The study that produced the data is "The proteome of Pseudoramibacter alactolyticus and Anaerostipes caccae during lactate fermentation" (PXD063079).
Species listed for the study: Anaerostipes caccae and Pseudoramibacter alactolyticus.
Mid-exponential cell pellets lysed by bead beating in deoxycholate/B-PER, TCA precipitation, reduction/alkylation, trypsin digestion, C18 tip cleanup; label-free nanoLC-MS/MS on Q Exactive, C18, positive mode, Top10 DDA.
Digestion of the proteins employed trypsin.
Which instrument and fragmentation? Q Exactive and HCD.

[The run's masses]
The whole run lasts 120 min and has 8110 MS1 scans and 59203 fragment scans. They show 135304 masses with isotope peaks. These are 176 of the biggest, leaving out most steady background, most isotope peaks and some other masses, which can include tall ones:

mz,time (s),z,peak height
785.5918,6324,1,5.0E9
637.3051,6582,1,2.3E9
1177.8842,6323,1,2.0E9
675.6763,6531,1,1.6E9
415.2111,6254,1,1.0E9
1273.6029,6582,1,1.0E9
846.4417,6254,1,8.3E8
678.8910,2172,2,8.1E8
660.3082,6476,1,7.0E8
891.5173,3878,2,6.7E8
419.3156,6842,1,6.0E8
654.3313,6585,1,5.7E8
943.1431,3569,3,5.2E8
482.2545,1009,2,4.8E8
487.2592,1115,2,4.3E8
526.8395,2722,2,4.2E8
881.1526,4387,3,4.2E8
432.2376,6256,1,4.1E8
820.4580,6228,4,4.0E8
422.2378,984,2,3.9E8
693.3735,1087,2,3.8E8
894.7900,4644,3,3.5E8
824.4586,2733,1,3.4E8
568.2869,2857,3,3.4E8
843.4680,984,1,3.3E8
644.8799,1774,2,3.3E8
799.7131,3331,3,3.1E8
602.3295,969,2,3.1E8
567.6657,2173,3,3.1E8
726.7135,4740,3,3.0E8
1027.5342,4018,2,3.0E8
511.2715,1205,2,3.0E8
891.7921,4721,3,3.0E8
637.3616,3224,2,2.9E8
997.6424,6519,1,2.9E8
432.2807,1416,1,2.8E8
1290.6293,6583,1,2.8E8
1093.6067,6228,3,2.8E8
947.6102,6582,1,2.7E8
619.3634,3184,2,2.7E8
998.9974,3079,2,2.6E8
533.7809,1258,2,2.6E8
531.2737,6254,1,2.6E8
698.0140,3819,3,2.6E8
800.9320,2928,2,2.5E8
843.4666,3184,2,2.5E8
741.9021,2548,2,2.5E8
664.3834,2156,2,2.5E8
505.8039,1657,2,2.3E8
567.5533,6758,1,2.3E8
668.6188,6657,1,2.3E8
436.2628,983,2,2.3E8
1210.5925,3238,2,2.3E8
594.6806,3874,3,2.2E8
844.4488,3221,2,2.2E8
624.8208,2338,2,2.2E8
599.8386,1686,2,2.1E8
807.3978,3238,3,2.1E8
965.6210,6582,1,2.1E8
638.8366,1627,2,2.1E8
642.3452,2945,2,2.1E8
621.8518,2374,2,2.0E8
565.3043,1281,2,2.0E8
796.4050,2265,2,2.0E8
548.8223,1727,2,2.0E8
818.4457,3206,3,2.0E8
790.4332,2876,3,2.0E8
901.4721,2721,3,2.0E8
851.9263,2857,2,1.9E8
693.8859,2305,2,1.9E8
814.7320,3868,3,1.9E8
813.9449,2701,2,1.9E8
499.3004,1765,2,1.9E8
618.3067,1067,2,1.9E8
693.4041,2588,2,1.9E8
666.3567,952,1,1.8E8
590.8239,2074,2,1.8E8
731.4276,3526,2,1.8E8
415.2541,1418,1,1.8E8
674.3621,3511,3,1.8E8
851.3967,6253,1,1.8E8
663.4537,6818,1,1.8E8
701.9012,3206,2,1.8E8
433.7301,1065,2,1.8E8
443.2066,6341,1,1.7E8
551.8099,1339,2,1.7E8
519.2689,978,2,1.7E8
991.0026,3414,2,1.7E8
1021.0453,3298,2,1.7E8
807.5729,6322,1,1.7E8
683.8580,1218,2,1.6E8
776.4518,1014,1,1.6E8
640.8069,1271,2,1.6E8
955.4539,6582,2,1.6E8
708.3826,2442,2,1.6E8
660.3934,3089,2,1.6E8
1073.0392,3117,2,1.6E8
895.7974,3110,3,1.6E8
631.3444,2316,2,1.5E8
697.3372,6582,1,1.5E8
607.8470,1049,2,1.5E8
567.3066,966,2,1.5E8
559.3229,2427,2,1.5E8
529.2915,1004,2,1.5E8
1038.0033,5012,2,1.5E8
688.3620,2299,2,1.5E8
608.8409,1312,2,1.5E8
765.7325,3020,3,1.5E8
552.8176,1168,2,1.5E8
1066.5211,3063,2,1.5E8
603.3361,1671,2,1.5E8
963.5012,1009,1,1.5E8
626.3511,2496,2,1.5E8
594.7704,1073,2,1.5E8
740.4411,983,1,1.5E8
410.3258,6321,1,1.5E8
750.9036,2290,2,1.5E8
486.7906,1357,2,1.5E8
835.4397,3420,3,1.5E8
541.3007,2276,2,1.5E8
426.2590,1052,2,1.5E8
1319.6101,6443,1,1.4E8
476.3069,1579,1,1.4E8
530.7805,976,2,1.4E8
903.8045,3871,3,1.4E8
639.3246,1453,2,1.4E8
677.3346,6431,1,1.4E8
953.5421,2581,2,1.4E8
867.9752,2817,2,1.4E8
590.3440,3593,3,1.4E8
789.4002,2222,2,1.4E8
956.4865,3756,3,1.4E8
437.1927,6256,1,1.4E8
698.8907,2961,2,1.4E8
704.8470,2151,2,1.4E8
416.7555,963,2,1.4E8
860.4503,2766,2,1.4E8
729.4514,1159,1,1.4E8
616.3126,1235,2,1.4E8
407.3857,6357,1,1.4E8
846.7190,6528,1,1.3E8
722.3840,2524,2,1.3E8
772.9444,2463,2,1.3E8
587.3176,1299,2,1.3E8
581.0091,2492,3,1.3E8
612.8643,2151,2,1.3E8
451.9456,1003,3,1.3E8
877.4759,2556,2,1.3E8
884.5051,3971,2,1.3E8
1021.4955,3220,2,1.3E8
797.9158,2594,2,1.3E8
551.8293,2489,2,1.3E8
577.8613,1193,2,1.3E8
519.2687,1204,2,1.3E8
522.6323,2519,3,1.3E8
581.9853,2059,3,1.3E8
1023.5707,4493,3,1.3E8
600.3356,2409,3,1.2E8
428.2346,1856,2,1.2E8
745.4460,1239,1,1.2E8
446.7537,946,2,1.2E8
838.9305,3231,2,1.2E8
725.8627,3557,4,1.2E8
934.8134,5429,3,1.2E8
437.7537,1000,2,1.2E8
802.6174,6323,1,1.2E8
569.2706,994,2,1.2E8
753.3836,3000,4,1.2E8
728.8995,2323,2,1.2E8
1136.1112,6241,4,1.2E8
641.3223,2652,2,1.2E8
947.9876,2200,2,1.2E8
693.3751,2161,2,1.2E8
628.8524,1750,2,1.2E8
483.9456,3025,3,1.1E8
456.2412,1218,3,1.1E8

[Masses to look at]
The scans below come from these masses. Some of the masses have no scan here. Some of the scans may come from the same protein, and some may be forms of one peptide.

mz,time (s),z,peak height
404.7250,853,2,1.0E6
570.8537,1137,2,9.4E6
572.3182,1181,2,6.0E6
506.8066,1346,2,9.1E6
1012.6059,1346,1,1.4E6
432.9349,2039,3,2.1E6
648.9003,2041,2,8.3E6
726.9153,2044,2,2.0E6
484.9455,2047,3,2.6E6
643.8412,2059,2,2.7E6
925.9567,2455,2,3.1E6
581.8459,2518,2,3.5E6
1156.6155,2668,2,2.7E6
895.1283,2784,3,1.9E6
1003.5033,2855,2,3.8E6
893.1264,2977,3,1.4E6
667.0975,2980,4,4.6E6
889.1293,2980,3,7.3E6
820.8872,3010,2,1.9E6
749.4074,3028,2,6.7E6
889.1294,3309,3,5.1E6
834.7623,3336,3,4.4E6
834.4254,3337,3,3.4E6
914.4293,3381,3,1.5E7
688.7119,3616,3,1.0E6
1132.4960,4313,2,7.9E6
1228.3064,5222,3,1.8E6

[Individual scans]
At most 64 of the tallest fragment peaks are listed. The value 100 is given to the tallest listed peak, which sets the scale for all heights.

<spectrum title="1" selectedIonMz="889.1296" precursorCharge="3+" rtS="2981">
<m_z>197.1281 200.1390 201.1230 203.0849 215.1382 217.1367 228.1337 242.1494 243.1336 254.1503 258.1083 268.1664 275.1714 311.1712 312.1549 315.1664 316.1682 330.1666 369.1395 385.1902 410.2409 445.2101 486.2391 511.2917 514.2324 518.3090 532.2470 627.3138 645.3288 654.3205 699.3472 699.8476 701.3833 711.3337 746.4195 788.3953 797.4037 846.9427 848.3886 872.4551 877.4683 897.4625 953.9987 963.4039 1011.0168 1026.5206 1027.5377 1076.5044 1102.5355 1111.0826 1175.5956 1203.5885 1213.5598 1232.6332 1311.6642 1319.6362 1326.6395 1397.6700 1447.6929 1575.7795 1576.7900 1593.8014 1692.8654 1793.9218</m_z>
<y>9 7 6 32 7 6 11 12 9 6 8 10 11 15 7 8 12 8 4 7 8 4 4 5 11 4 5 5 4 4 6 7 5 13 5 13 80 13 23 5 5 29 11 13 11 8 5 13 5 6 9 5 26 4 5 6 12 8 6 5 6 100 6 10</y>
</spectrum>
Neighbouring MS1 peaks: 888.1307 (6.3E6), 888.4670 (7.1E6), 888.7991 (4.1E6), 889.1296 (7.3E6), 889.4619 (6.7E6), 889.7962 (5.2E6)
Annotated peaks: 275.1714 [y3] | 654.3205 [y6] | 711.3337 [y7] | 848.3886 [y8] | 963.4039 [y9] | 1076.5044 [y10] | 1213.5598 [y11] | 1326.6395 [y12] | 1397.6700 [y13] | 699.3472 [y13^2+] | 1593.8014 [y15] | 797.4037 [y15^2+] | 1692.8654 [y16] | 846.9427 [y16^2+] | 1793.9218 [y17] | 897.4625 [y17^2+] | 953.9987 [y18^2+] | 1011.0168 [y19^2+] | 1111.0826 [y21^2+] | 1175.5956 [y22^2+] | 203.0849 [b2] | 316.1682 [b3] | 445.2101 [b4] | 532.2470 [b5] | 645.3288 [b6] | 872.4551 [b8] | 200.1390 [y2-H2O] | 201.1230 [y2-NH3] | 1575.7795 [y15-H2O] | 1576.7900 [y15-NH3] | 788.3953 [y15-H2O^2+] | 514.2324 [b5-H2O] | 627.3138 [b6-H2O] | 197.1281 [internal-VP] | 215.1382 [internal-IT] | 228.1337 [internal-LN] | 243.1336 [internal-IE] | 258.1083 [internal-EGA] | 268.1664 [internal-PVA] | 312.1549 [internal-IES-H2O] | 315.1664 [internal-SLN] | 330.1666 [internal-IES] | 518.3090 [internal-PVALH] | 699.8476 [y13^2+ 13C]
Match: AMIESLNITVPVALHLDHGSYEGAK
Est. probability: 0.99
Source protein: Fructose-1,6-bisphosphate aldolase, class II (fba, E6MI11)

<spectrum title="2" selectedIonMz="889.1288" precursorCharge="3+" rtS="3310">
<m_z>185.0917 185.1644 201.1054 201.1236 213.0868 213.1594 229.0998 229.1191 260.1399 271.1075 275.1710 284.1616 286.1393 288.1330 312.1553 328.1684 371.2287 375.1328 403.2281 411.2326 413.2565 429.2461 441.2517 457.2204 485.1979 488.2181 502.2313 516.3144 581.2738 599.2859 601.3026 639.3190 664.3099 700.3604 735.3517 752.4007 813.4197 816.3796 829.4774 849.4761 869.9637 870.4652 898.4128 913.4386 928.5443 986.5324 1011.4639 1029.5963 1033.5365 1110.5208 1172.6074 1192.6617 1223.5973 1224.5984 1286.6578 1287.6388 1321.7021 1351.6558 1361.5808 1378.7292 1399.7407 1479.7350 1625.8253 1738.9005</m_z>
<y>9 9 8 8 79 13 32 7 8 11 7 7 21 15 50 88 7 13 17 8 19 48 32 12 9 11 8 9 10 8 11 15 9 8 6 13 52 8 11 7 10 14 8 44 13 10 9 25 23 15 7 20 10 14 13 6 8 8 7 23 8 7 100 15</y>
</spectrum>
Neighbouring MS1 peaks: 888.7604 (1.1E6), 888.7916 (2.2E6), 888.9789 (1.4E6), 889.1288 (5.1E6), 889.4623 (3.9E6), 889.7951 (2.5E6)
Annotated peaks: 275.1710 [y2] | 403.2281 [y4] | 516.3144 [y5] | 849.4761 [y8] | 986.5324 [y9] | 1172.6074 [y11] | 1286.6578 [y12] | 1399.7407 [y13] | 700.3604 [y13^2+] | 1625.8253 [y15] | 813.4197 [y15^2+] | 1738.9005 [y16] | 869.9637 [y16^2+] | 1033.5365 [y19^2+] | 288.1330 [b2] | 599.2859 [b5] | 1378.7292 [b12] | 581.2738 [b5-H2O] | 260.1399 [a2] | 312.1553 [internal-PDV] | 328.1684 [internal-VPM] | 441.2517 [internal-PMVI] | 639.3190 [internal-PDVPMV] | 870.4652 [y16^2+ 13C]
Match: WTPDVPMVIPEINADHYAVIGAQK with an M+1 precursor
Est. probability: 0.99
Source protein: Aspartate-semialdehyde dehydrogenase (asd, E6MK27)

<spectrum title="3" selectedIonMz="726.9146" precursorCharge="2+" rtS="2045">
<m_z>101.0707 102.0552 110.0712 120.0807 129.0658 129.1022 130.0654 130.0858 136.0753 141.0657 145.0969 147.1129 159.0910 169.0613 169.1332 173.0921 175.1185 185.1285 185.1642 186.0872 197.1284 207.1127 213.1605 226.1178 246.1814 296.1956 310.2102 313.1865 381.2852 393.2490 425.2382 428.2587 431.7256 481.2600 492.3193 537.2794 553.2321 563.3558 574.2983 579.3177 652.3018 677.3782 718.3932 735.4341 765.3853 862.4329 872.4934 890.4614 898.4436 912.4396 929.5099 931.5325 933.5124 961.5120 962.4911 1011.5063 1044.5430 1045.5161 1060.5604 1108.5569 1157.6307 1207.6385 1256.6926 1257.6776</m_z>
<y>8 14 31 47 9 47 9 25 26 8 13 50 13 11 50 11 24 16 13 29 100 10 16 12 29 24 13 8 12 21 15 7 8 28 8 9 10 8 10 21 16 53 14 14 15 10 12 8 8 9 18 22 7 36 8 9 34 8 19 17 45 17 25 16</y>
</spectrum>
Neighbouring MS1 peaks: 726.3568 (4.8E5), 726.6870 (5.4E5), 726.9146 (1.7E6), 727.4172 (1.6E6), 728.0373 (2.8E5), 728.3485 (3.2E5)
Annotated peaks: 147.1129 [y1] | 246.1814 [y2] | 393.2490 [y3] | 492.3193 [y4] | 563.3558 [y5] | 735.4341 [y7] | 872.4934 [y8] | 929.5099 [y9] | 1044.5430 [y10] | 1157.6307 [y11] | 579.3177 [y11^2+] | 1256.6926 [y12] | 677.3782 [y13^2+] | 197.1284 [b2] | 296.1956 [b3] | 718.3932 [b7] | 890.4614 [b9] | 961.5120 [b10] | 481.2600 [b10^2+] | 1060.5604 [b11] | 1207.6385 [b12] | 129.1022 [y1-H2O] | 130.0858 [y1-NH3] | 169.1332 [a2] | 933.5124 [a10] | 145.0969 [internal-TA-CO] | 173.0921 [internal-TA] | 185.1642 [internal-VL-CO] | 213.1605 [internal-VL] | 310.2102 [internal-PVL] | 425.2382 [internal-PVLD] | 110.0712 [H immonium] | 120.0807 [F immonium]
Match: VPVLDGHTAAVFVK
Est. probability: 0.99
Source protein: Aspartate-semialdehyde dehydrogenase (asd, E6MK27)

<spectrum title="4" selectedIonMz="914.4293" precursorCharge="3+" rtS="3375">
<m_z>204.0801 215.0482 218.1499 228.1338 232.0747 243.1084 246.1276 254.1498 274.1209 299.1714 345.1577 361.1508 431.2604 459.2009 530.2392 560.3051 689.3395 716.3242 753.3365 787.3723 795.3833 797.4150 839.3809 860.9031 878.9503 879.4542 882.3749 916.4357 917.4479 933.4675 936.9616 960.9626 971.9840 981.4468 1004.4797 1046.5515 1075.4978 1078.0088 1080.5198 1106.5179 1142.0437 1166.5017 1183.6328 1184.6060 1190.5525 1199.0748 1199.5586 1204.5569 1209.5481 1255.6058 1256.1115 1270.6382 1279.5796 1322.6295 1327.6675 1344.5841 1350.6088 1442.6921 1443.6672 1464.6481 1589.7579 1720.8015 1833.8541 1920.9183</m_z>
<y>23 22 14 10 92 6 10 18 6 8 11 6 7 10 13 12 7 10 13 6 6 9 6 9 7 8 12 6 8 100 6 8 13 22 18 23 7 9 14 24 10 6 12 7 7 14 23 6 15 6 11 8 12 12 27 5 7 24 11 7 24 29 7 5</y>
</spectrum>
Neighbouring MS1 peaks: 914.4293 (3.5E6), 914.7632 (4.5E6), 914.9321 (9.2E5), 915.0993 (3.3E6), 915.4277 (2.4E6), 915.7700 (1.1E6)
Annotated peaks: 218.1499 [y2] | 431.2604 [y4] | 560.3051 [y5] | 689.3395 [y6] | 933.4675 [y8] | 1046.5515 [y9] | 1270.6382 [y11] | 1327.6675 [y12] | 1442.6921 [y13] | 1589.7579 [y14] | 795.3833 [y14^2+] | 1720.8015 [y15] | 860.9031 [y15^2+] | 917.4479 [y16^2+] | 1920.9183 [y17] | 960.9626 [y17^2+] | 1004.4797 [y18^2+] | 1078.0088 [y19^2+] | 1106.5179 [y20^2+] | 1142.0437 [y21^2+] | 1199.0748 [y22^2+] | 1255.6058 [y23^2+] | 232.0747 [b2] | 345.1577 [b3] | 459.2009 [b4] | 530.2392 [b5] | 916.4357 [y8-NH3] | 1190.5525 [y22-NH3^2+] | 716.3242 [b7-H2O] | 204.0801 [a2] | 228.1338 [internal-IN] | 243.1084 [internal-NAG] | 246.1276 [internal-C(+57.02)I-CO] | 274.1209 [internal-C(+57.02)I] | 299.1714 [internal-INA] | 1256.1115 [y23^2+ 13C]
Match: AC(+57.02)INAGFSSIMFDGSHLPFEENVAK
Est. probability: 0.99
Source protein: Fructose-1,6-bisphosphate aldolase, class II (fba, E6MI11)

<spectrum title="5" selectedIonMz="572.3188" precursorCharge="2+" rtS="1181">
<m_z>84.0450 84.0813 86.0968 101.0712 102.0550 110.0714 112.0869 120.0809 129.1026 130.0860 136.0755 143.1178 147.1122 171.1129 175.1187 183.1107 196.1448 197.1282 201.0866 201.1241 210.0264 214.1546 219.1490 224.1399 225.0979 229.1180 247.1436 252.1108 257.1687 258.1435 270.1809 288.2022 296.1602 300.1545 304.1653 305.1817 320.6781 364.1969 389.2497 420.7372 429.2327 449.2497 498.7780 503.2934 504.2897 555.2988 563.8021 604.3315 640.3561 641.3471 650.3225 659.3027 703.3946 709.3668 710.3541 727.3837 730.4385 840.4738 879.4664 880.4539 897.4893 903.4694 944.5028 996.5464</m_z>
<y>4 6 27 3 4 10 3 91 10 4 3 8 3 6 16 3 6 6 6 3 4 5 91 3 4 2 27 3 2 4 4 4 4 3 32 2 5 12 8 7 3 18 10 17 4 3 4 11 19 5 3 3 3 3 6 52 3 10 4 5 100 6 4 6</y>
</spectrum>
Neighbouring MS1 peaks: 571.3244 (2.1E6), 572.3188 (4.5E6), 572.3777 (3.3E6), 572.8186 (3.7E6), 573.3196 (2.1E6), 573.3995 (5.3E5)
Annotated peaks: 175.1187 [y1] | 288.2022 [y2] | 389.2497 [y3] | 503.2934 [y4] | 640.3561 [y5] | 320.6781 [y5^2+] | 727.3837 [y6] | 364.1969 [y6^2+] | 840.4738 [y7] | 420.7372 [y7^2+] | 897.4893 [y8] | 449.2497 [y8^2+] | 996.5464 [y9] | 498.7780 [y9^2+] | 247.1436 [b2] | 304.1653 [b3] | 504.2897 [b5] | 641.3471 [b6] | 709.3668 [y6-H2O] | 710.3541 [y6-NH3] | 879.4664 [y8-H2O] | 880.4539 [y8-NH3] | 219.1490 [a2] | 563.8021 [p-NH3^2+] | 143.1178 [internal-GL-CO] | 171.1129 [internal-GL] | 183.1107 [internal-LS-H2O] | 201.1241 [internal-LS] | 225.0979 [internal-SH] | 252.1108 [internal-HN] | 258.1435 [internal-GLS] | 270.1809 [internal-VGL] | 86.0968 [L/I immonium] | 110.0714 [H immonium] | 112.0869 [R-NH3 immonium] | 120.0809 [F immonium]
Match: FVGLSHNTLR
Est. probability: 0.99
Source protein: Aspartate-semialdehyde dehydrogenase (asd, E6MK27)

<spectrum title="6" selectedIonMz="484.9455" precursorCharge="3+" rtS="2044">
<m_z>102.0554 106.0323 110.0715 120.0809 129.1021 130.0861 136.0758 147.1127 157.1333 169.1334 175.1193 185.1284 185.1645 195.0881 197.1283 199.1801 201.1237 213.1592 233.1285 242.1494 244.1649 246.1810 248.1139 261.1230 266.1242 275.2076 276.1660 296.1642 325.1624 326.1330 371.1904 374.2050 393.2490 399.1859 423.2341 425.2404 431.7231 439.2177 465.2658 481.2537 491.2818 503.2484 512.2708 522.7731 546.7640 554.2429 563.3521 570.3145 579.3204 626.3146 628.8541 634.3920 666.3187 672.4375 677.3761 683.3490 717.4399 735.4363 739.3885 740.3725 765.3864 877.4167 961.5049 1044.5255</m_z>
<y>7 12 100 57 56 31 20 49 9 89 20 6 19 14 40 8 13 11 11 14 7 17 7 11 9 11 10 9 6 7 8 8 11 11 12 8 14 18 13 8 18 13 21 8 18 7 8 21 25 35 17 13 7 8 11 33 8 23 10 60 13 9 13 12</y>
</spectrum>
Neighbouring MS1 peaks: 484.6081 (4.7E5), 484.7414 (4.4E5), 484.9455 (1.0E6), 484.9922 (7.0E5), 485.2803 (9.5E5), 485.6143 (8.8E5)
The same neutral mass as scan 3, in a different charge state and at about the same time. The peaks in common include scan 3's b10^2+, y1, y2, y3, y5, y7, y11^2+ and y13^2+.
Annotated peaks: 147.1127 [y1] | 246.1810 [y2] | 393.2490 [y3] | 563.3521 [y5] | 634.3920 [y6] | 735.4363 [y7] | 465.2658 [y9^2+] | 522.7731 [y10^2+] | 579.3204 [y11^2+] | 628.8541 [y12^2+] | 677.3761 [y13^2+] | 197.1283 [b2] | 961.5049 [b10] | 481.2537 [b10^2+] | 129.1021 [y1-H2O] | 130.0861 [y1-NH3] | 717.4399 [y7-H2O] | 570.3145 [y11-H2O^2+] | 169.1334 [a2] | 185.1645 [internal-VL-CO] | 195.0881 [internal-GH] | 213.1592 [internal-VL] | 242.1494 [internal-AAV] | 425.2404 [internal-PVLD] | 110.0715 [H immonium] | 120.0809 [F immonium]
Match: VPVLDGHTAAVFVK
Est. probability: 0.99
Source protein: Aspartate-semialdehyde dehydrogenase (asd, E6MK27)

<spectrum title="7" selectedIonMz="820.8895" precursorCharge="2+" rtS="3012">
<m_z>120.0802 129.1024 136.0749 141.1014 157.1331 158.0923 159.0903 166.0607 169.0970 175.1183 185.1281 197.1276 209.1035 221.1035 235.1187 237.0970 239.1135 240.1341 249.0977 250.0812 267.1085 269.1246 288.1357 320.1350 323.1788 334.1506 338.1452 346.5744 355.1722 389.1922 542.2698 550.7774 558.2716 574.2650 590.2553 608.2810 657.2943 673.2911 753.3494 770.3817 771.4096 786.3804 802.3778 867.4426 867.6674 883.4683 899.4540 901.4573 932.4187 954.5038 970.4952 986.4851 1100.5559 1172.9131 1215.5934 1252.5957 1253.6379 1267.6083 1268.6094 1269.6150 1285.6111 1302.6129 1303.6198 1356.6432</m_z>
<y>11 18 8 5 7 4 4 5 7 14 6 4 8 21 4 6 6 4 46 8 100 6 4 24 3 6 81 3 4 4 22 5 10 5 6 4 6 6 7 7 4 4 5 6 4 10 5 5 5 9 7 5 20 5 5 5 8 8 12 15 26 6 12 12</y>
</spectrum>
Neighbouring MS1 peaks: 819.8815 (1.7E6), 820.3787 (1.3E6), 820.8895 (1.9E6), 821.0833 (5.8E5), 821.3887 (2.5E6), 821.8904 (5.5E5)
Annotated peaks: none
Match: none found

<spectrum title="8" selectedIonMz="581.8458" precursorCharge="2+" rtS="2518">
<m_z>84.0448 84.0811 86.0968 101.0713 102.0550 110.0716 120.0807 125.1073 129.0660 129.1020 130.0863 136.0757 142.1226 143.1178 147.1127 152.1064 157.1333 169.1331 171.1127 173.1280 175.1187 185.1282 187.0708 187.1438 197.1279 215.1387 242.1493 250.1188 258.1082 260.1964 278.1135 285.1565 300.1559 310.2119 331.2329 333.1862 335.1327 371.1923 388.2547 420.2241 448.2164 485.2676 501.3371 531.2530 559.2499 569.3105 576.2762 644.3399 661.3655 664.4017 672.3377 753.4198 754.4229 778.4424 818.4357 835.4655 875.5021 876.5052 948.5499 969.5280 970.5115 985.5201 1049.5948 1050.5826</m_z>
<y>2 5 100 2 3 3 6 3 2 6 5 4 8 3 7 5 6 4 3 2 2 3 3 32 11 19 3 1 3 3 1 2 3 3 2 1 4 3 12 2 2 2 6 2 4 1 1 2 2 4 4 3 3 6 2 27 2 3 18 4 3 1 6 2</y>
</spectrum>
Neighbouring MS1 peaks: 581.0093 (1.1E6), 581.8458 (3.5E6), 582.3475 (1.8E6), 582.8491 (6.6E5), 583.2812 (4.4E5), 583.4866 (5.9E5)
Annotated peaks: 147.1127 [y1] | 260.1964 [y2] | 331.2329 [y3] | 388.2547 [y4] | 501.3371 [y5] | 664.4017 [y6] | 778.4424 [y7] | 835.4655 [y8] | 948.5499 [y9] | 1049.5948 [y10] | 215.1387 [b2] | 129.1020 [y1-H2O] | 130.0863 [y1-NH3] | 818.4357 [y8-NH3] | 197.1279 [b2-H2O] | 310.2119 [b3-H2O] | 644.3399 [b6-H2O] | 187.1438 [a2] | 101.0713 [internal-GA-CO] | 129.0660 [internal-GA] | 143.1178 [internal-LG-CO] | 157.1333 [internal-AL-CO] | 171.1127 [internal-LG] | 185.1282 [internal-AL] | 242.1493 [internal-LGA] | 250.1188 [internal-NY-CO] | 278.1135 [internal-NY] | 285.1565 [internal-LGN] | 335.1327 [internal-GNY] | 448.2164 [internal-LGNY] | 84.0811 [K-NH3 immonium] | 86.0968 [L/I immonium] | 136.0757 [Y immonium]
Match: ITLGNYLGALK
Est. probability: 0.99
Source protein: Tryptophan--tRNA ligase (trpS, B0MA28, Anaerostipes caccae)

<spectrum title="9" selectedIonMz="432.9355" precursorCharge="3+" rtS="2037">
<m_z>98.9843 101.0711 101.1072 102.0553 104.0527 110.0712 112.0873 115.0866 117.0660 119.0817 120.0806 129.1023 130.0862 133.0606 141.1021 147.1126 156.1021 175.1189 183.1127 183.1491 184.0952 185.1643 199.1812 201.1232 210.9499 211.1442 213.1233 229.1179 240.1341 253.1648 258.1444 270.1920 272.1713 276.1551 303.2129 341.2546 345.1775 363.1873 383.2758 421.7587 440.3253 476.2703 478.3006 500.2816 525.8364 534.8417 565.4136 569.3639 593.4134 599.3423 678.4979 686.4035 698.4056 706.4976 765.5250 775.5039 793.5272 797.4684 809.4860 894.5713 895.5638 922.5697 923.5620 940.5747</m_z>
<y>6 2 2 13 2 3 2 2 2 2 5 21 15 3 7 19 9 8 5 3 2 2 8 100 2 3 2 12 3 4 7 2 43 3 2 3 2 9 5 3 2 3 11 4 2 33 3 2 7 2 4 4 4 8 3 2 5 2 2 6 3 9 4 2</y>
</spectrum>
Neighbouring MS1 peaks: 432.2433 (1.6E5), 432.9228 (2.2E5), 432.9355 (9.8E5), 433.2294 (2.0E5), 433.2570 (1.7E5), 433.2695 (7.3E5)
Annotated peaks: 147.1126 [y1] | 276.1551 [y2] | 363.1873 [y3] | 476.2703 [y4] | 686.4035 [y6] | 421.7587 [y7^2+] | 478.3006 [y8^2+] | 534.8417 [y9^2+] | 229.1179 [b2] | 129.1023 [y1-H2O] | 130.0862 [y1-NH3] | 258.1444 [y2-H2O] | 345.1775 [y3-H2O] | 525.8364 [y9-H2O^2+] | 201.1232 [a2] | 183.1491 [internal-PI-CO] | 211.1442 [internal-PI] | 270.1920 [internal-IR] | 383.2758 [internal-IIR] | 101.1072 [K immonium] | 102.0553 [E immonium] | 112.0873 [R-NH3 immonium]
Match: DIIIRPIISEK
Est. probability: 0.99
Source protein: Large ribosomal subunit protein uL23 (rplW, E6MHM4)

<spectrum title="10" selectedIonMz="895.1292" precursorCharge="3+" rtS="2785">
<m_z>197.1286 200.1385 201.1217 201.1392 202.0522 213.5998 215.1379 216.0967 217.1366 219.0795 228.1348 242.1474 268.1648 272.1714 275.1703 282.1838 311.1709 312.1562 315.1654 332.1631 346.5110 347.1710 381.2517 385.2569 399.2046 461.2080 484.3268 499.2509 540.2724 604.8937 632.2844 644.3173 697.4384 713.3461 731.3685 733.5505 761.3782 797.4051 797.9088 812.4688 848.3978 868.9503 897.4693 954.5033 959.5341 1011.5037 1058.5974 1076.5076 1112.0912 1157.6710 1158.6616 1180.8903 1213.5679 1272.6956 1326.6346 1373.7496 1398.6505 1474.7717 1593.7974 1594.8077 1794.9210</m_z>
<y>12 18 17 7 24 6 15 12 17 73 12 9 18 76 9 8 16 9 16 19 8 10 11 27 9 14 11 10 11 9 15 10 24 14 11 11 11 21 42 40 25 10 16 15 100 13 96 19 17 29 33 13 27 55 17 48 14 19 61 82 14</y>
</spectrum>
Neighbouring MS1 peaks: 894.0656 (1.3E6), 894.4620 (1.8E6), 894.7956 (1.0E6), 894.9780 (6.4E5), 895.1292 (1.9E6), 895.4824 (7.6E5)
Annotated peaks: 275.1703 [y3] | 848.3978 [y8] | 1076.5076 [y10] | 1213.5679 [y11] | 1326.6346 [y12] | 1593.7974 [y15] | 797.4051 [y15^2+] | 897.4693 [y17^2+] | 219.0795 [b2] | 332.1631 [b3] | 461.2080 [b4] | 200.1385 [y2-H2O] | 201.1217 [y2-NH3] | 268.1648 [b3-CH4SO] | 315.1654 [internal-SLN] | 381.2517 [internal-PVAL] | 797.9088 [y15^2+ 13C] | 1594.8077 [y15 13C]
Match: AM(+15.99)IESLNITVPVALHLDHGSYEGAK with an M+2 precursor
Est. probability: 0.85
Also possible: another sequence or form [0.15]
Source protein: Fructose-1,6-bisphosphate aldolase, class II (fba, E6MI11)

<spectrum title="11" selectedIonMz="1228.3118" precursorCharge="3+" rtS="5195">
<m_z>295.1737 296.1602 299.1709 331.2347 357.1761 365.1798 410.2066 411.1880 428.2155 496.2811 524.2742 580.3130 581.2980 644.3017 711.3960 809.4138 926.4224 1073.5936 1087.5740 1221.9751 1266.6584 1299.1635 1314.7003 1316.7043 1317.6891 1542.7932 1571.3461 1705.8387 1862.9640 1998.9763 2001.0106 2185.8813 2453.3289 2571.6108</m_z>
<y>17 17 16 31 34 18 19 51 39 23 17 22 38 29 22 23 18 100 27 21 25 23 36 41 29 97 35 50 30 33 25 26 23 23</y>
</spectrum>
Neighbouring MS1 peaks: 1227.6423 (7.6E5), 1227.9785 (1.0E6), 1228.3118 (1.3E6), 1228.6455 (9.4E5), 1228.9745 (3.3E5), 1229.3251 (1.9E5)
Annotated peaks: 331.2347 [y3] | 1073.5936 [y10] | 1316.7043 [y12] | 1542.7932 [y14] | 1705.8387 [y15] | 1998.9763 [y18] | 428.2155 [b4] | 711.3960 [b7] | 295.1737 [b3-H2O] | 296.1602 [b3-NH3] | 410.2066 [b4-H2O] | 411.1880 [b4-NH3] | 524.2742 [b5-NH3] | 580.3130 [b6-H2O] | 581.2980 [b6-NH3] | 809.4138 [b8-NH3] | 1221.9751 [p-NH3^3+] | 299.1709 [internal-AGIG] | 357.1761 [internal-ADLG] | 644.3017 [internal-PGLNFD]
Match: QIADLGIDFLAAGIGNIHGVYPEGWPGLNFDVLAK with an M+2 precursor
Est. probability: 0.55
Also possible: another sequence or form [0.45]
Source protein: Fructose-1,6-bisphosphate aldolase, class II (fba, E6MI11), if the peptide is right

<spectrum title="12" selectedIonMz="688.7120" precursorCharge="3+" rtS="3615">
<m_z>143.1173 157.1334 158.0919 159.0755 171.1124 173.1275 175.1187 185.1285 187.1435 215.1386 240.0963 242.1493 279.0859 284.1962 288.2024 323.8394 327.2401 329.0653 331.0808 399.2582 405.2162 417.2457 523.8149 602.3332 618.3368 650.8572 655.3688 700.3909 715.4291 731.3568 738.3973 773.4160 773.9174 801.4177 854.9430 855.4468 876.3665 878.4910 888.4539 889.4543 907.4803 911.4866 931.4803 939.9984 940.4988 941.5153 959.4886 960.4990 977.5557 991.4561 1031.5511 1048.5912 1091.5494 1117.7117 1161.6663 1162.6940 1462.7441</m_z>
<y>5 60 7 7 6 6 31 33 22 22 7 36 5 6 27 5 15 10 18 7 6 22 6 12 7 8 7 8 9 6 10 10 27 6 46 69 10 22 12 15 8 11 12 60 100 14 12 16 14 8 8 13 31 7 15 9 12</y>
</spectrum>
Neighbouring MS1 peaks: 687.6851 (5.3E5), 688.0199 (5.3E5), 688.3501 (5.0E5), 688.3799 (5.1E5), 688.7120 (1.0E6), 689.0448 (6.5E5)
Annotated peaks: 175.1187 [y1] | 288.2024 [y2] | 417.2457 [y3] | 1091.5494 [y9] | 773.4160 [y13^2+] | 854.9430 [y14^2+] | 911.4866 [y15^2+] | 939.9984 [y16^2+] | 185.1285 [b2] | 242.1493 [b3] | 888.4539 [b16^2+] | 158.0919 [y1-NH3] | 931.4803 [y16-NH3^2+] | 157.1334 [a2] | 284.1962 [internal-LGL] | 773.9174 [y13^2+ 13C] | 855.4468 [y14^2+ 13C] | 940.4988 [y16^2+ 13C]
Match: ALGLYANLRPAMLFDELR with an M+1 precursor
Est. probability: 0.90
Source protein: 3-isopropylmalate dehydrogenase (leuB, E6MG98)

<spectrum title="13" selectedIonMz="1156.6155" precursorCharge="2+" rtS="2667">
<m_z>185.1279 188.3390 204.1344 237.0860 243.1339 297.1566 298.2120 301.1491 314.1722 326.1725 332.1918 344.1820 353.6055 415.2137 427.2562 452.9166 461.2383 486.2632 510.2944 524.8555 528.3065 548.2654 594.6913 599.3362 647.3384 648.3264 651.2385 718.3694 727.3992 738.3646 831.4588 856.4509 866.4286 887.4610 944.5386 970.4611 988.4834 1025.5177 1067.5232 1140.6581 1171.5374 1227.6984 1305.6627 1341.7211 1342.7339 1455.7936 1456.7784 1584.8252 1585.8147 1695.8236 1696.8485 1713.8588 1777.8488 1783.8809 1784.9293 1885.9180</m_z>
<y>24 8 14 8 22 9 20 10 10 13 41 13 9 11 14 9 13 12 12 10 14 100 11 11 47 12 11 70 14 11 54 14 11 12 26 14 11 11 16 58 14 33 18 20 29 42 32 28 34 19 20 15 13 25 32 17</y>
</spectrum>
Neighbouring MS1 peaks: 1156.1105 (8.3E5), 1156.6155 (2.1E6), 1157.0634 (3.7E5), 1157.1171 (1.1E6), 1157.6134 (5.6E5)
Annotated peaks: 204.1344 [y2] | 332.1918 [y4] | 461.2383 [y5] | 548.2654 [y6] | 647.3384 [y7] | 718.3694 [y8] | 831.4588 [y9] | 944.5386 [y10] | 1140.6581 [y12] | 1227.6984 [y13] | 1341.7211 [y14] | 1455.7936 [y15] | 1584.8252 [y16] | 185.1279 [b2] | 298.2120 [b3] | 427.2562 [b4] | 528.3065 [b5] | 599.3362 [b6] | 727.3992 [b7] | 856.4509 [b8] | 1171.5374 [b11] | 1695.8236 [y17-NH3] | 510.2944 [b5-H2O] | 243.1339 [internal-LE] | 301.1491 [internal-TAQ] | 326.1725 [internal-LET-H2O] | 344.1820 [internal-LET] | 1342.7339 [y14 13C]
Match: AILETAQENNSPVILAVSEGAGK with an M+1 precursor
Est. probability: 0.55
Also possible: AILETAQENN(+0.98)SPVILAVSEGAGK [0.25]; AILETAQEN(+0.98)NSPVILAVSEGAGK [0.15]
The extra dalton could be deamidation or an isotope peak.
Source protein: Fructose-1,6-bisphosphate aldolase, class II (fba, E6MI11)

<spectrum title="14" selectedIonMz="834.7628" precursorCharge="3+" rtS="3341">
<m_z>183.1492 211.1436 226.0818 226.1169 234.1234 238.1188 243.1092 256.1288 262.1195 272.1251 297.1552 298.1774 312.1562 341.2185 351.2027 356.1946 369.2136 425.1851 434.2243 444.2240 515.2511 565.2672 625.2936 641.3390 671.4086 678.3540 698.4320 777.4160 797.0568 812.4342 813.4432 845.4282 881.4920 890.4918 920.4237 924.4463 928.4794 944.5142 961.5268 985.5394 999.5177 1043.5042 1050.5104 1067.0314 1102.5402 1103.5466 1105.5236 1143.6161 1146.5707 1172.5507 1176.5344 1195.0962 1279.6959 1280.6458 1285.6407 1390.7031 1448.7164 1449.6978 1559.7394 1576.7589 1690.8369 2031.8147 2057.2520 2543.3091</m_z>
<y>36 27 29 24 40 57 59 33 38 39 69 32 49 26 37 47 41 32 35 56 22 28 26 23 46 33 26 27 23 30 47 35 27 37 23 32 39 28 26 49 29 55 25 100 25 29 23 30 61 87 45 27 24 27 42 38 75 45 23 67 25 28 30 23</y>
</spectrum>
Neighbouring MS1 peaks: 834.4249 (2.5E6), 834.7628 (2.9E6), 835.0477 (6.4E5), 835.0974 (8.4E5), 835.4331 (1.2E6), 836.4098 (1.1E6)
Annotated peaks: 698.4320 [y6] | 813.4432 [y7] | 928.4794 [y8] | 1043.5042 [y9] | 1172.5507 [y10] | 1285.6407 [y11] | 1448.7164 [y12] | 1576.7589 [y13] | 845.4282 [y14^2+] | 1067.0314 [y18^2+] | 1102.5402 [y19^2+] | 211.1436 [b2] | 298.1774 [b3] | 369.2136 [b4] | 812.4342 [b8] | 1559.7394 [y13-NH3] | 351.2027 [b4-H2O] | 183.1492 [a2] | 341.2185 [a4] | 238.1188 [internal-PSA-H2O] | 256.1288 [internal-PSA] | 297.1552 [internal-PAQ] | 444.2240 [internal-PAQF]
Match: LPSAPAQFIQYLEDDDRPQVAK with an M+1 precursor
Est. probability: 0.99
Source protein: Aspartate-semialdehyde dehydrogenase (asd, E6MK27)

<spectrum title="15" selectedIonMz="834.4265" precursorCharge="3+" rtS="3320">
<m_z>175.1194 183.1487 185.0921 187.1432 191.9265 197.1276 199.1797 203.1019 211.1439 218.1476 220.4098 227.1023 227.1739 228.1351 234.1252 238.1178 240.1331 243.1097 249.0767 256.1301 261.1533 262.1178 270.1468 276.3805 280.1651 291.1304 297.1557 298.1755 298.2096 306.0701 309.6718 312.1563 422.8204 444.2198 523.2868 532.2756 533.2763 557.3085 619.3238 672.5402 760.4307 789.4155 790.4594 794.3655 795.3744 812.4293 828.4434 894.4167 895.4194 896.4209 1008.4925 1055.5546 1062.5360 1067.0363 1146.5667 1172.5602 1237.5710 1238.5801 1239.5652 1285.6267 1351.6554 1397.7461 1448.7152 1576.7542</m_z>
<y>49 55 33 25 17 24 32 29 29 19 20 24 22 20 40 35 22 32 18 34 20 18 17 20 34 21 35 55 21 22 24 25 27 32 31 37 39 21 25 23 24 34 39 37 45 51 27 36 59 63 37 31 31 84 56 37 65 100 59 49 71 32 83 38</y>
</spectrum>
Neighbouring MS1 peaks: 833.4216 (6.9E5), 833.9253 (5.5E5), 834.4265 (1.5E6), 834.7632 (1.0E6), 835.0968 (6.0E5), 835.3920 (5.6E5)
Annotated peaks: 218.1476 [y2] | 1172.5602 [y10] | 1285.6267 [y11] | 1448.7152 [y12] | 1576.7542 [y13] | 1067.0363 [y18^2+] | 211.1439 [b2] | 298.1755 [b3] | 812.4293 [b8] | 280.1651 [b3-H2O] | 183.1487 [a2] | 238.1178 [internal-PSA-H2O] | 240.1331 [internal-APA] | 256.1301 [internal-PSA] | 297.1557 [internal-PAQ] | 557.3085 [internal-PAQFI]
Match: LPSAPAQFIQYLEDDDRPQVAK
Est. probability: 0.90
Source protein: Aspartate-semialdehyde dehydrogenase (asd, E6MK27)

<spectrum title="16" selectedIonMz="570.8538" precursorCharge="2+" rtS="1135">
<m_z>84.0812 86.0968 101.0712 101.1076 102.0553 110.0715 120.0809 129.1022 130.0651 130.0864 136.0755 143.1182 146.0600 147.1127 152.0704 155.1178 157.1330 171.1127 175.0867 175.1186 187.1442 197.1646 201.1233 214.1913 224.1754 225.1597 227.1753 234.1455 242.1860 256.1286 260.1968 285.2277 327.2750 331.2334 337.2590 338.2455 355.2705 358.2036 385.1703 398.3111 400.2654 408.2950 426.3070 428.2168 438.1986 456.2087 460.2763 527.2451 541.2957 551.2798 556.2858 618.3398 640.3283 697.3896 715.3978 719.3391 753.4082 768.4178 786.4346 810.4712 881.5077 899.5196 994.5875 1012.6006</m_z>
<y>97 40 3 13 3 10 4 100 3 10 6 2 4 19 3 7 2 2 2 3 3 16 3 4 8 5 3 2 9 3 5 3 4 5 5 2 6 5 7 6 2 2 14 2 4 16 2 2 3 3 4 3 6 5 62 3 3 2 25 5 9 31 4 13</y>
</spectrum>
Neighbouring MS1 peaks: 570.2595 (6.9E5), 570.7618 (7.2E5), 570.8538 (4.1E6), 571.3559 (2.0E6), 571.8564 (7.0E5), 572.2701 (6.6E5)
Annotated peaks: 147.1127 [y1] | 260.1968 [y2] | 331.2334 [y3] | 460.2763 [y4] | 618.3398 [y6] | 715.3978 [y7] | 358.2036 [y7^2+] | 786.4346 [y8] | 899.5196 [y9] | 1012.6006 [y10] | 242.1860 [b2] | 355.2705 [b3] | 426.3070 [b4] | 810.4712 [b8] | 881.5077 [b9] | 994.5875 [b10] | 129.1022 [y1-H2O] | 130.0864 [y1-NH3] | 697.3896 [y7-H2O] | 768.4178 [y8-H2O] | 224.1754 [b2-H2O] | 225.1597 [b2-NH3] | 337.2590 [b3-H2O] | 338.2455 [b3-NH3] | 408.2950 [b4-H2O] | 101.1076 [a1] | 214.1913 [a2] | 327.2750 [a3] | 398.3111 [a4] | 227.1753 [internal-LL] | 256.1286 [internal-PGT] | 385.1703 [internal-PGTE] | 456.2087 [internal-PGTEA] | 84.0812 [K-NH3 immonium] | 86.0968 [L/I immonium] | 102.0553 [E immonium]
Match: KLLAPGTEAIK
Est. probability: 0.99
Source protein: Fructose-1,6-bisphosphate aldolase, class II (fba, E6MI11)

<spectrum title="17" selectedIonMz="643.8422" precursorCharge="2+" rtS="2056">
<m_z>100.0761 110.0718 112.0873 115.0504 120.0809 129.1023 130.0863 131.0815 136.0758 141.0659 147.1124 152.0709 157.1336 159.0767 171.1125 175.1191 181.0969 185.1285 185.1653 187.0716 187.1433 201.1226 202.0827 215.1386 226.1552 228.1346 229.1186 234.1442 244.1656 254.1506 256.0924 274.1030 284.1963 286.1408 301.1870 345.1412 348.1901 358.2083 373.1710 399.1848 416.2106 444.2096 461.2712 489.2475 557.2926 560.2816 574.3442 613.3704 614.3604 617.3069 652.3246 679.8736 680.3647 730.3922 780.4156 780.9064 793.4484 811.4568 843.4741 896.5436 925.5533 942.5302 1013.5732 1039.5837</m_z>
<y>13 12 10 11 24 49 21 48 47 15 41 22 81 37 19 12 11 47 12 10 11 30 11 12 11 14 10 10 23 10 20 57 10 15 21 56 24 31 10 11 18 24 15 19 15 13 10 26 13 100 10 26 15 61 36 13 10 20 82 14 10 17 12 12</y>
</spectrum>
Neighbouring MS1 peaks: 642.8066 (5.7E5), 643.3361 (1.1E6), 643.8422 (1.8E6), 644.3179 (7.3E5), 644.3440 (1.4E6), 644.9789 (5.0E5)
Annotated peaks: 147.1124 [y1] | 244.1656 [y2] | 301.1870 [y3] | 358.2083 [y4] | 489.2475 [y5] | 560.2816 [y6] | 617.3069 [y7] | 730.3922 [y8] | 843.4741 [y9] | 1013.5732 [y11] | 159.0767 [b2] | 274.1030 [b3] | 345.1412 [b4] | 444.2096 [b5] | 557.2926 [b6] | 129.1023 [y1-H2O] | 130.0863 [y1-NH3] | 226.1552 [y2-H2O] | 141.0659 [b2-H2O] | 256.0924 [b3-H2O] | 780.4156 [b9-H2O] | 131.0815 [a2] | 416.2106 [a5] | 115.0504 [internal-GG] | 171.1125 [internal-AV] | 187.0716 [internal-DA] | 284.1963 [internal-AVL] | 286.1408 [internal-DAV] | 373.1710 [internal-SDAV]
Match: ASDAVLLGAMGGPK
Est. probability: 0.99
Source protein: 3-isopropylmalate dehydrogenase (leuB, E6MG98)

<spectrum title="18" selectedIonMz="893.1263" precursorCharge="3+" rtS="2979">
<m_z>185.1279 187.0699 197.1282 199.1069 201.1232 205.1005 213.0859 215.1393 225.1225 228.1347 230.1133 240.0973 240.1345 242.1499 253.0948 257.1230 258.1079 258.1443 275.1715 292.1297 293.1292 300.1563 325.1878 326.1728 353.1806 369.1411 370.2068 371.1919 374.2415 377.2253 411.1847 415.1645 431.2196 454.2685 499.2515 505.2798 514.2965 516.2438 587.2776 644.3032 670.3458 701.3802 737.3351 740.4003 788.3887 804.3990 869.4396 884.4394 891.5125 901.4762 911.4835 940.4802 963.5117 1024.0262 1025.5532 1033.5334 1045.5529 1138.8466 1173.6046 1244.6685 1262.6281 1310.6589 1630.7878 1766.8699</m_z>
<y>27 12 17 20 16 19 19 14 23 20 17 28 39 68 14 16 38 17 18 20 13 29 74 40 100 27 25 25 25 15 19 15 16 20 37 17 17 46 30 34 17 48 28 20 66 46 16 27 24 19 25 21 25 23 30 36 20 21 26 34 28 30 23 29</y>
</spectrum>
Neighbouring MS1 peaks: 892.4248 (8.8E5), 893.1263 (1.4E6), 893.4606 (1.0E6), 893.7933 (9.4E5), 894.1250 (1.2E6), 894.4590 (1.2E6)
Annotated peaks: 275.1715 [y2] | 374.2415 [y3] | 505.2798 [y4] | 788.3887 [y7] | 901.4762 [y8] | 1173.6046 [y12] | 1310.6589 [y13] | 1766.8699 [y17] | 940.4802 [y18^2+] | 1033.5334 [y20^2+] | 242.1499 [b2] | 370.2068 [b3] | 499.2515 [b4] | 911.4835 [b8] | 258.1443 [y2-NH3] | 884.4394 [y8-NH3] | 225.1225 [b2-NH3] | 353.1806 [b3-NH3] | 300.1563 [internal-EIG] | 326.1728 [internal-IPD] | 371.1919 [internal-QEI] | 415.1645 [internal-PDAM]
Match: IQQEIGELPM(+15.99)VLHGGTGIPDAMVQK
Est. probability: 0.99
Source protein: Fructose-1,6-bisphosphate aldolase, class II (fba, E6MI11)

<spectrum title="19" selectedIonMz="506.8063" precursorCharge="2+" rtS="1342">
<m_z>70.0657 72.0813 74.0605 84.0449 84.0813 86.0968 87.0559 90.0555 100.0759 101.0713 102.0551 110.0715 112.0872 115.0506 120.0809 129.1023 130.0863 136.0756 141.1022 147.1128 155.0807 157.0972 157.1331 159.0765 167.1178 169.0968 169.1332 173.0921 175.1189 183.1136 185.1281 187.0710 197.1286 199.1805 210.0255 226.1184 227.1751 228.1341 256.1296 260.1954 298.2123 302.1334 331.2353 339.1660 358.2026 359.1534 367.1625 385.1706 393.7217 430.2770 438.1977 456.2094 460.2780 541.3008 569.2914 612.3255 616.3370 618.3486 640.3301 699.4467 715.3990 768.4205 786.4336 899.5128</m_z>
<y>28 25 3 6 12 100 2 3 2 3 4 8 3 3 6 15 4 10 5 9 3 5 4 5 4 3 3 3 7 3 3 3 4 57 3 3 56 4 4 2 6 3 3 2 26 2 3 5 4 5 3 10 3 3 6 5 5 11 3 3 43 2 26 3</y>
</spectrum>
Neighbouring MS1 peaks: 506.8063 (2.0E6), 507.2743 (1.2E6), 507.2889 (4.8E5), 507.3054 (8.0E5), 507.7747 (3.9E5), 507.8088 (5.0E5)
Against scan 16, the neutral mass is about 128.09 Da lighter. Shared peaks include scan 16's y2, y3, y4, y6, y7, y7^2+, y8 and y9. Moved by the same mass: that scan's b3 to 227.1751 (b2 here), b4 to 298.2123 (b3 here).
Annotated peaks: 147.1128 [y1] | 260.1954 [y2] | 331.2353 [y3] | 460.2780 [y4] | 618.3486 [y6] | 715.3990 [y7] | 358.2026 [y7^2+] | 786.4336 [y8] | 393.7217 [y8^2+] | 899.5128 [y9] | 227.1751 [b2] | 298.2123 [b3] | 129.1023 [y1-H2O] | 130.0863 [y1-NH3] | 768.4205 [y8-H2O] | 199.1805 [a2] | 141.1022 [internal-AP-CO] | 155.0807 [internal-PG] | 157.1331 [internal-LA-CO] | 159.0765 [internal-GT] | 169.0968 [internal-AP] | 185.1281 [internal-LA] | 226.1184 [internal-APG] | 256.1296 [internal-PGT] | 302.1334 [internal-TEA] | 359.1534 [internal-GTEA] | 385.1706 [internal-PGTE] | 456.2094 [internal-PGTEA] | 569.2914 [internal-PGTEAI] | 70.0657 [P immonium] | 74.0605 [T immonium] | 84.0449 [E-H2O immonium] | 84.0813 [K-NH3 immonium] | 86.0968 [L/I immonium] | 102.0551 [E immonium]
Match: LLAPGTEAIK
Est. probability: 0.99
Source protein: Fructose-1,6-bisphosphate aldolase, class II (fba, E6MI11)

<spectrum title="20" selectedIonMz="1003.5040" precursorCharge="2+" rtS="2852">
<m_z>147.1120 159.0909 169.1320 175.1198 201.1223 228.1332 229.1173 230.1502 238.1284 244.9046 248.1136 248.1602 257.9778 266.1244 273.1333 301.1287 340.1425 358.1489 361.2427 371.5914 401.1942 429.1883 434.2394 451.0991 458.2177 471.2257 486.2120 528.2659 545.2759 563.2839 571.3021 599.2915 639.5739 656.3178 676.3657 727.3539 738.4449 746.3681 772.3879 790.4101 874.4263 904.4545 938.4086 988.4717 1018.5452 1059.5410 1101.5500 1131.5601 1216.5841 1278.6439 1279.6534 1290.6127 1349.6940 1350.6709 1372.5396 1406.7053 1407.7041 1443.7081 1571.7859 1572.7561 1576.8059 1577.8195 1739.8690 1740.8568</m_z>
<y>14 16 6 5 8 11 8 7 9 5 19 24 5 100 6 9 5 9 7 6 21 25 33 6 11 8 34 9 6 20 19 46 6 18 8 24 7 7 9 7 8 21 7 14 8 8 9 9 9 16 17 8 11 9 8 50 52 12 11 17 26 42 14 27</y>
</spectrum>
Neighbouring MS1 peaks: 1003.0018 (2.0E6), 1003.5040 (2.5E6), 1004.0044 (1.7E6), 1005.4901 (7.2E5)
Annotated peaks: 147.1120 [y1] | 248.1602 [y2] | 434.2394 [y3] | 563.2839 [y4] | 676.3657 [y5] | 790.4101 [y6] | 904.4545 [y7] | 1131.5601 [y9] | 1278.6439 [y10] | 1349.6940 [y11] | 1406.7053 [y12] | 1576.8059 [y14] | 1739.8690 [y15] | 266.1244 [b3] | 429.1883 [b4] | 486.2120 [b5] | 599.2915 [b6] | 656.3178 [b7] | 727.3539 [b8] | 874.4263 [b9] | 988.4717 [b10] | 1101.5500 [b11] | 1571.7859 [b15] | 230.1502 [y2-H2O] | 545.2759 [y4-H2O] | 772.3879 [y6-H2O] | 248.1136 [b3-H2O] | 238.1284 [a3] | 401.1942 [a4] | 458.2177 [a5] | 571.3021 [a6] | 228.1332 [internal-NI] | 273.1333 [internal-HY-CO] | 301.1287 [internal-HY] | 358.1489 [internal-GHY] | 159.0909 [W immonium] | 1279.6534 [y10 13C] | 1407.7041 [y12 13C] | 1577.8195 [y14 13C]
Match: AGHYGIGAFNINNLEWTK with an M+1 precursor
Est. probability: 0.99
Source protein: Fructose-1,6-bisphosphate aldolase, class II (fba, E6MI11)

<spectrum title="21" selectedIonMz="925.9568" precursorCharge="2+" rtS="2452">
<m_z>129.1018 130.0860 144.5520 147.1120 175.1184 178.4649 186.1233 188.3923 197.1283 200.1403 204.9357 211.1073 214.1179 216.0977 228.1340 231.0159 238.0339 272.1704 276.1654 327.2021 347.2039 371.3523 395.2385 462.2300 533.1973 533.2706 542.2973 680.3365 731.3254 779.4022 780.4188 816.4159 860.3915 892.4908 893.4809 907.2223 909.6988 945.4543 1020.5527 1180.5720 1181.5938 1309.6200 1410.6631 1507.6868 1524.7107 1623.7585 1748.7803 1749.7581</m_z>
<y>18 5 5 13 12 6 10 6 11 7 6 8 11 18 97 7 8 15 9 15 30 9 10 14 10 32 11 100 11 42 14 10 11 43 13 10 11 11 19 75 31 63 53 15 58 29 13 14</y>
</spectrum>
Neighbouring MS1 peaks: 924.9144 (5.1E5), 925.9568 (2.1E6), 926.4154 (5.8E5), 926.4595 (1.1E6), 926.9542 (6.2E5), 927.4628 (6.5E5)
Annotated peaks: 175.1184 [y1] | 276.1654 [y2] | 347.2039 [y3] | 462.2300 [y4] | 533.2706 [y5] | 680.3365 [y6] | 779.4022 [y7] | 892.4908 [y8] | 1020.5527 [y9] | 1180.5720 [y10] | 1309.6200 [y11] | 1410.6631 [y12] | 1524.7107 [y13] | 1623.7585 [y14] | 228.1340 [b2] | 327.2021 [b3] | 542.2973 [b5] | 1507.6868 [y13-NH3] | 211.1073 [b2-NH3] | 200.1403 [a2] | 186.1233 [internal-NV-CO] | 214.1179 [internal-NV] | 216.0977 [internal-NT]
Match: INVNTEC(+57.02)QLVFADATR
Est. probability: 0.99
Source protein: Fructose-1,6-bisphosphate aldolase, class II (fba, E6MI11)

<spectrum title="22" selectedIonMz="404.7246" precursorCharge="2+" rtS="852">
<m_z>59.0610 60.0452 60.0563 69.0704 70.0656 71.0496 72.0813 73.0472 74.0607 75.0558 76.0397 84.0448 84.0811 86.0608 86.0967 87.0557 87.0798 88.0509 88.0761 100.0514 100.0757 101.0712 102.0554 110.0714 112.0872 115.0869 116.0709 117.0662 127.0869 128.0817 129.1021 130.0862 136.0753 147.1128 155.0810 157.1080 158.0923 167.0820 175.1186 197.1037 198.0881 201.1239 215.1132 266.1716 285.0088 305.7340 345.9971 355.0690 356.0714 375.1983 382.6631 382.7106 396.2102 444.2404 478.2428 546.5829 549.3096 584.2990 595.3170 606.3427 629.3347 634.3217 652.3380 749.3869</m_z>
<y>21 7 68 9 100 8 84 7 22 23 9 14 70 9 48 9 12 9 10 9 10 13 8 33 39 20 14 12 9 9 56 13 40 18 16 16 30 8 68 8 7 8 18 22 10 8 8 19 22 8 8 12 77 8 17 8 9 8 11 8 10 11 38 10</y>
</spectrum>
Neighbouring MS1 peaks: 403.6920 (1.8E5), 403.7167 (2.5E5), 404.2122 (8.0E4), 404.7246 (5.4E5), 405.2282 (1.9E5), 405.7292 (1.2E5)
Annotated peaks: 175.1186 [y1] | 595.3170 [y5] | 652.3380 [y6] | 478.2428 [b4] | 634.3217 [b6] | 157.1080 [y1-H2O] | 158.0923 [y1-NH3] | 215.1132 [y2-NH3] | 197.1037 [b2-NH3] | 396.2102 [p-NH3^2+] | 72.0813 [V immonium] | 74.0607 [T immonium] | 112.0872 [R-NH3 immonium] | 136.0753 [Y immonium]
Match: RGYTVGR
Est. probability: 0.95
Source protein: Large ribosomal subunit protein uL23 (rplW, E6MHM4)

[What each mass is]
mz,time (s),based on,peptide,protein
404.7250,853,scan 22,RGYTVGR,rplW
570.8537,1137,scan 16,KLLAPGTEAIK,fba
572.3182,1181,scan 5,FVGLSHNTLR,asd
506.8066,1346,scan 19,LLAPGTEAIK,fba
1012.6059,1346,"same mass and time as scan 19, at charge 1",LLAPGTEAIK,fba
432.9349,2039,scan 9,DIIIRPIISEK,rplW
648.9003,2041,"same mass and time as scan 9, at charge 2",DIIIRPIISEK,rplW
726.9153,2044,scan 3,VPVLDGHTAAVFVK,asd
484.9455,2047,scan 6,VPVLDGHTAAVFVK,asd
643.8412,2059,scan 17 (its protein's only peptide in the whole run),ASDAVLLGAMGGPK,leuB (rests on one peptide)
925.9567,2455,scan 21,INVNTEC(+57.02)QLVFADATR,fba
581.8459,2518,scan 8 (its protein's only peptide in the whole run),ITLGNYLGALK,trpS (rests on one peptide)
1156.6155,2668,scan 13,AILETAQENNSPVILAVSEGAGK with an M+1 precursor (uncertain),fba
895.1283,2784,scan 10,AM(+15.99)IESLNITVPVALHLDHGSYEGAK with an M+2 precursor,fba
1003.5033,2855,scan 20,AGHYGIGAFNINNLEWTK with an M+1 precursor,fba
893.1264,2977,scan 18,IQQEIGELPM(+15.99)VLHGGTGIPDAMVQK,fba
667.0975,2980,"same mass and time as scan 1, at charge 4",AMIESLNITVPVALHLDHGSYEGAK,fba
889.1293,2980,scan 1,AMIESLNITVPVALHLDHGSYEGAK,fba
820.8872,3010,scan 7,unassigned,-
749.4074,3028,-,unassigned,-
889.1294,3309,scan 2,WTPDVPMVIPEINADHYAVIGAQK with an M+1 precursor,asd
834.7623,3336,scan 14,LPSAPAQFIQYLEDDDRPQVAK with an M+1 precursor,asd
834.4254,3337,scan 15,LPSAPAQFIQYLEDDDRPQVAK,asd
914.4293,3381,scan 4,AC(+57.02)INAGFSSIMFDGSHLPFEENVAK,fba
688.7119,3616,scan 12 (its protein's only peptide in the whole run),ALGLYANLRPAMLFDELR with an M+1 precursor,leuB (rests on one peptide)
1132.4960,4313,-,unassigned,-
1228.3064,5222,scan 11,QIADLGIDFLAAGIGNIHGVYPEGWPGLNFDVLAK with an M+2 precursor (uncertain),"fba, if the peptide is right"

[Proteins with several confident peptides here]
- Scans 1, 4, 10, 13, 16, 18, 19, 20 and 21: 8 peptides of Fructose-1,6-bisphosphate aldolase, class II (fba, E6MI11). These scans cover residues 19-59, 73-122, 200-224, 233-248 and 266-276 of its 292 residues. Scan 11 may belong here too.
- Scans 2, 3, 5, 6, 14 and 15: 4 peptides of Aspartate-semialdehyde dehydrogenase (asd, E6MK27). These scans cover residues 118-141, 244-257, 283-304 and 329-338 of its 362 residues.
- Scans 9 and 22: 2 peptides of Large ribosomal subunit protein uL23 (rplW, E6MHM4). These scans cover residues 6-16 and 66-72 of its 96 residues.
- Scans 12 and 17: 2 peptides of 3-isopropylmalate dehydrogenase (leuB, E6MG98). These scans cover residues 65-78 and 98-115 of its 353 residues.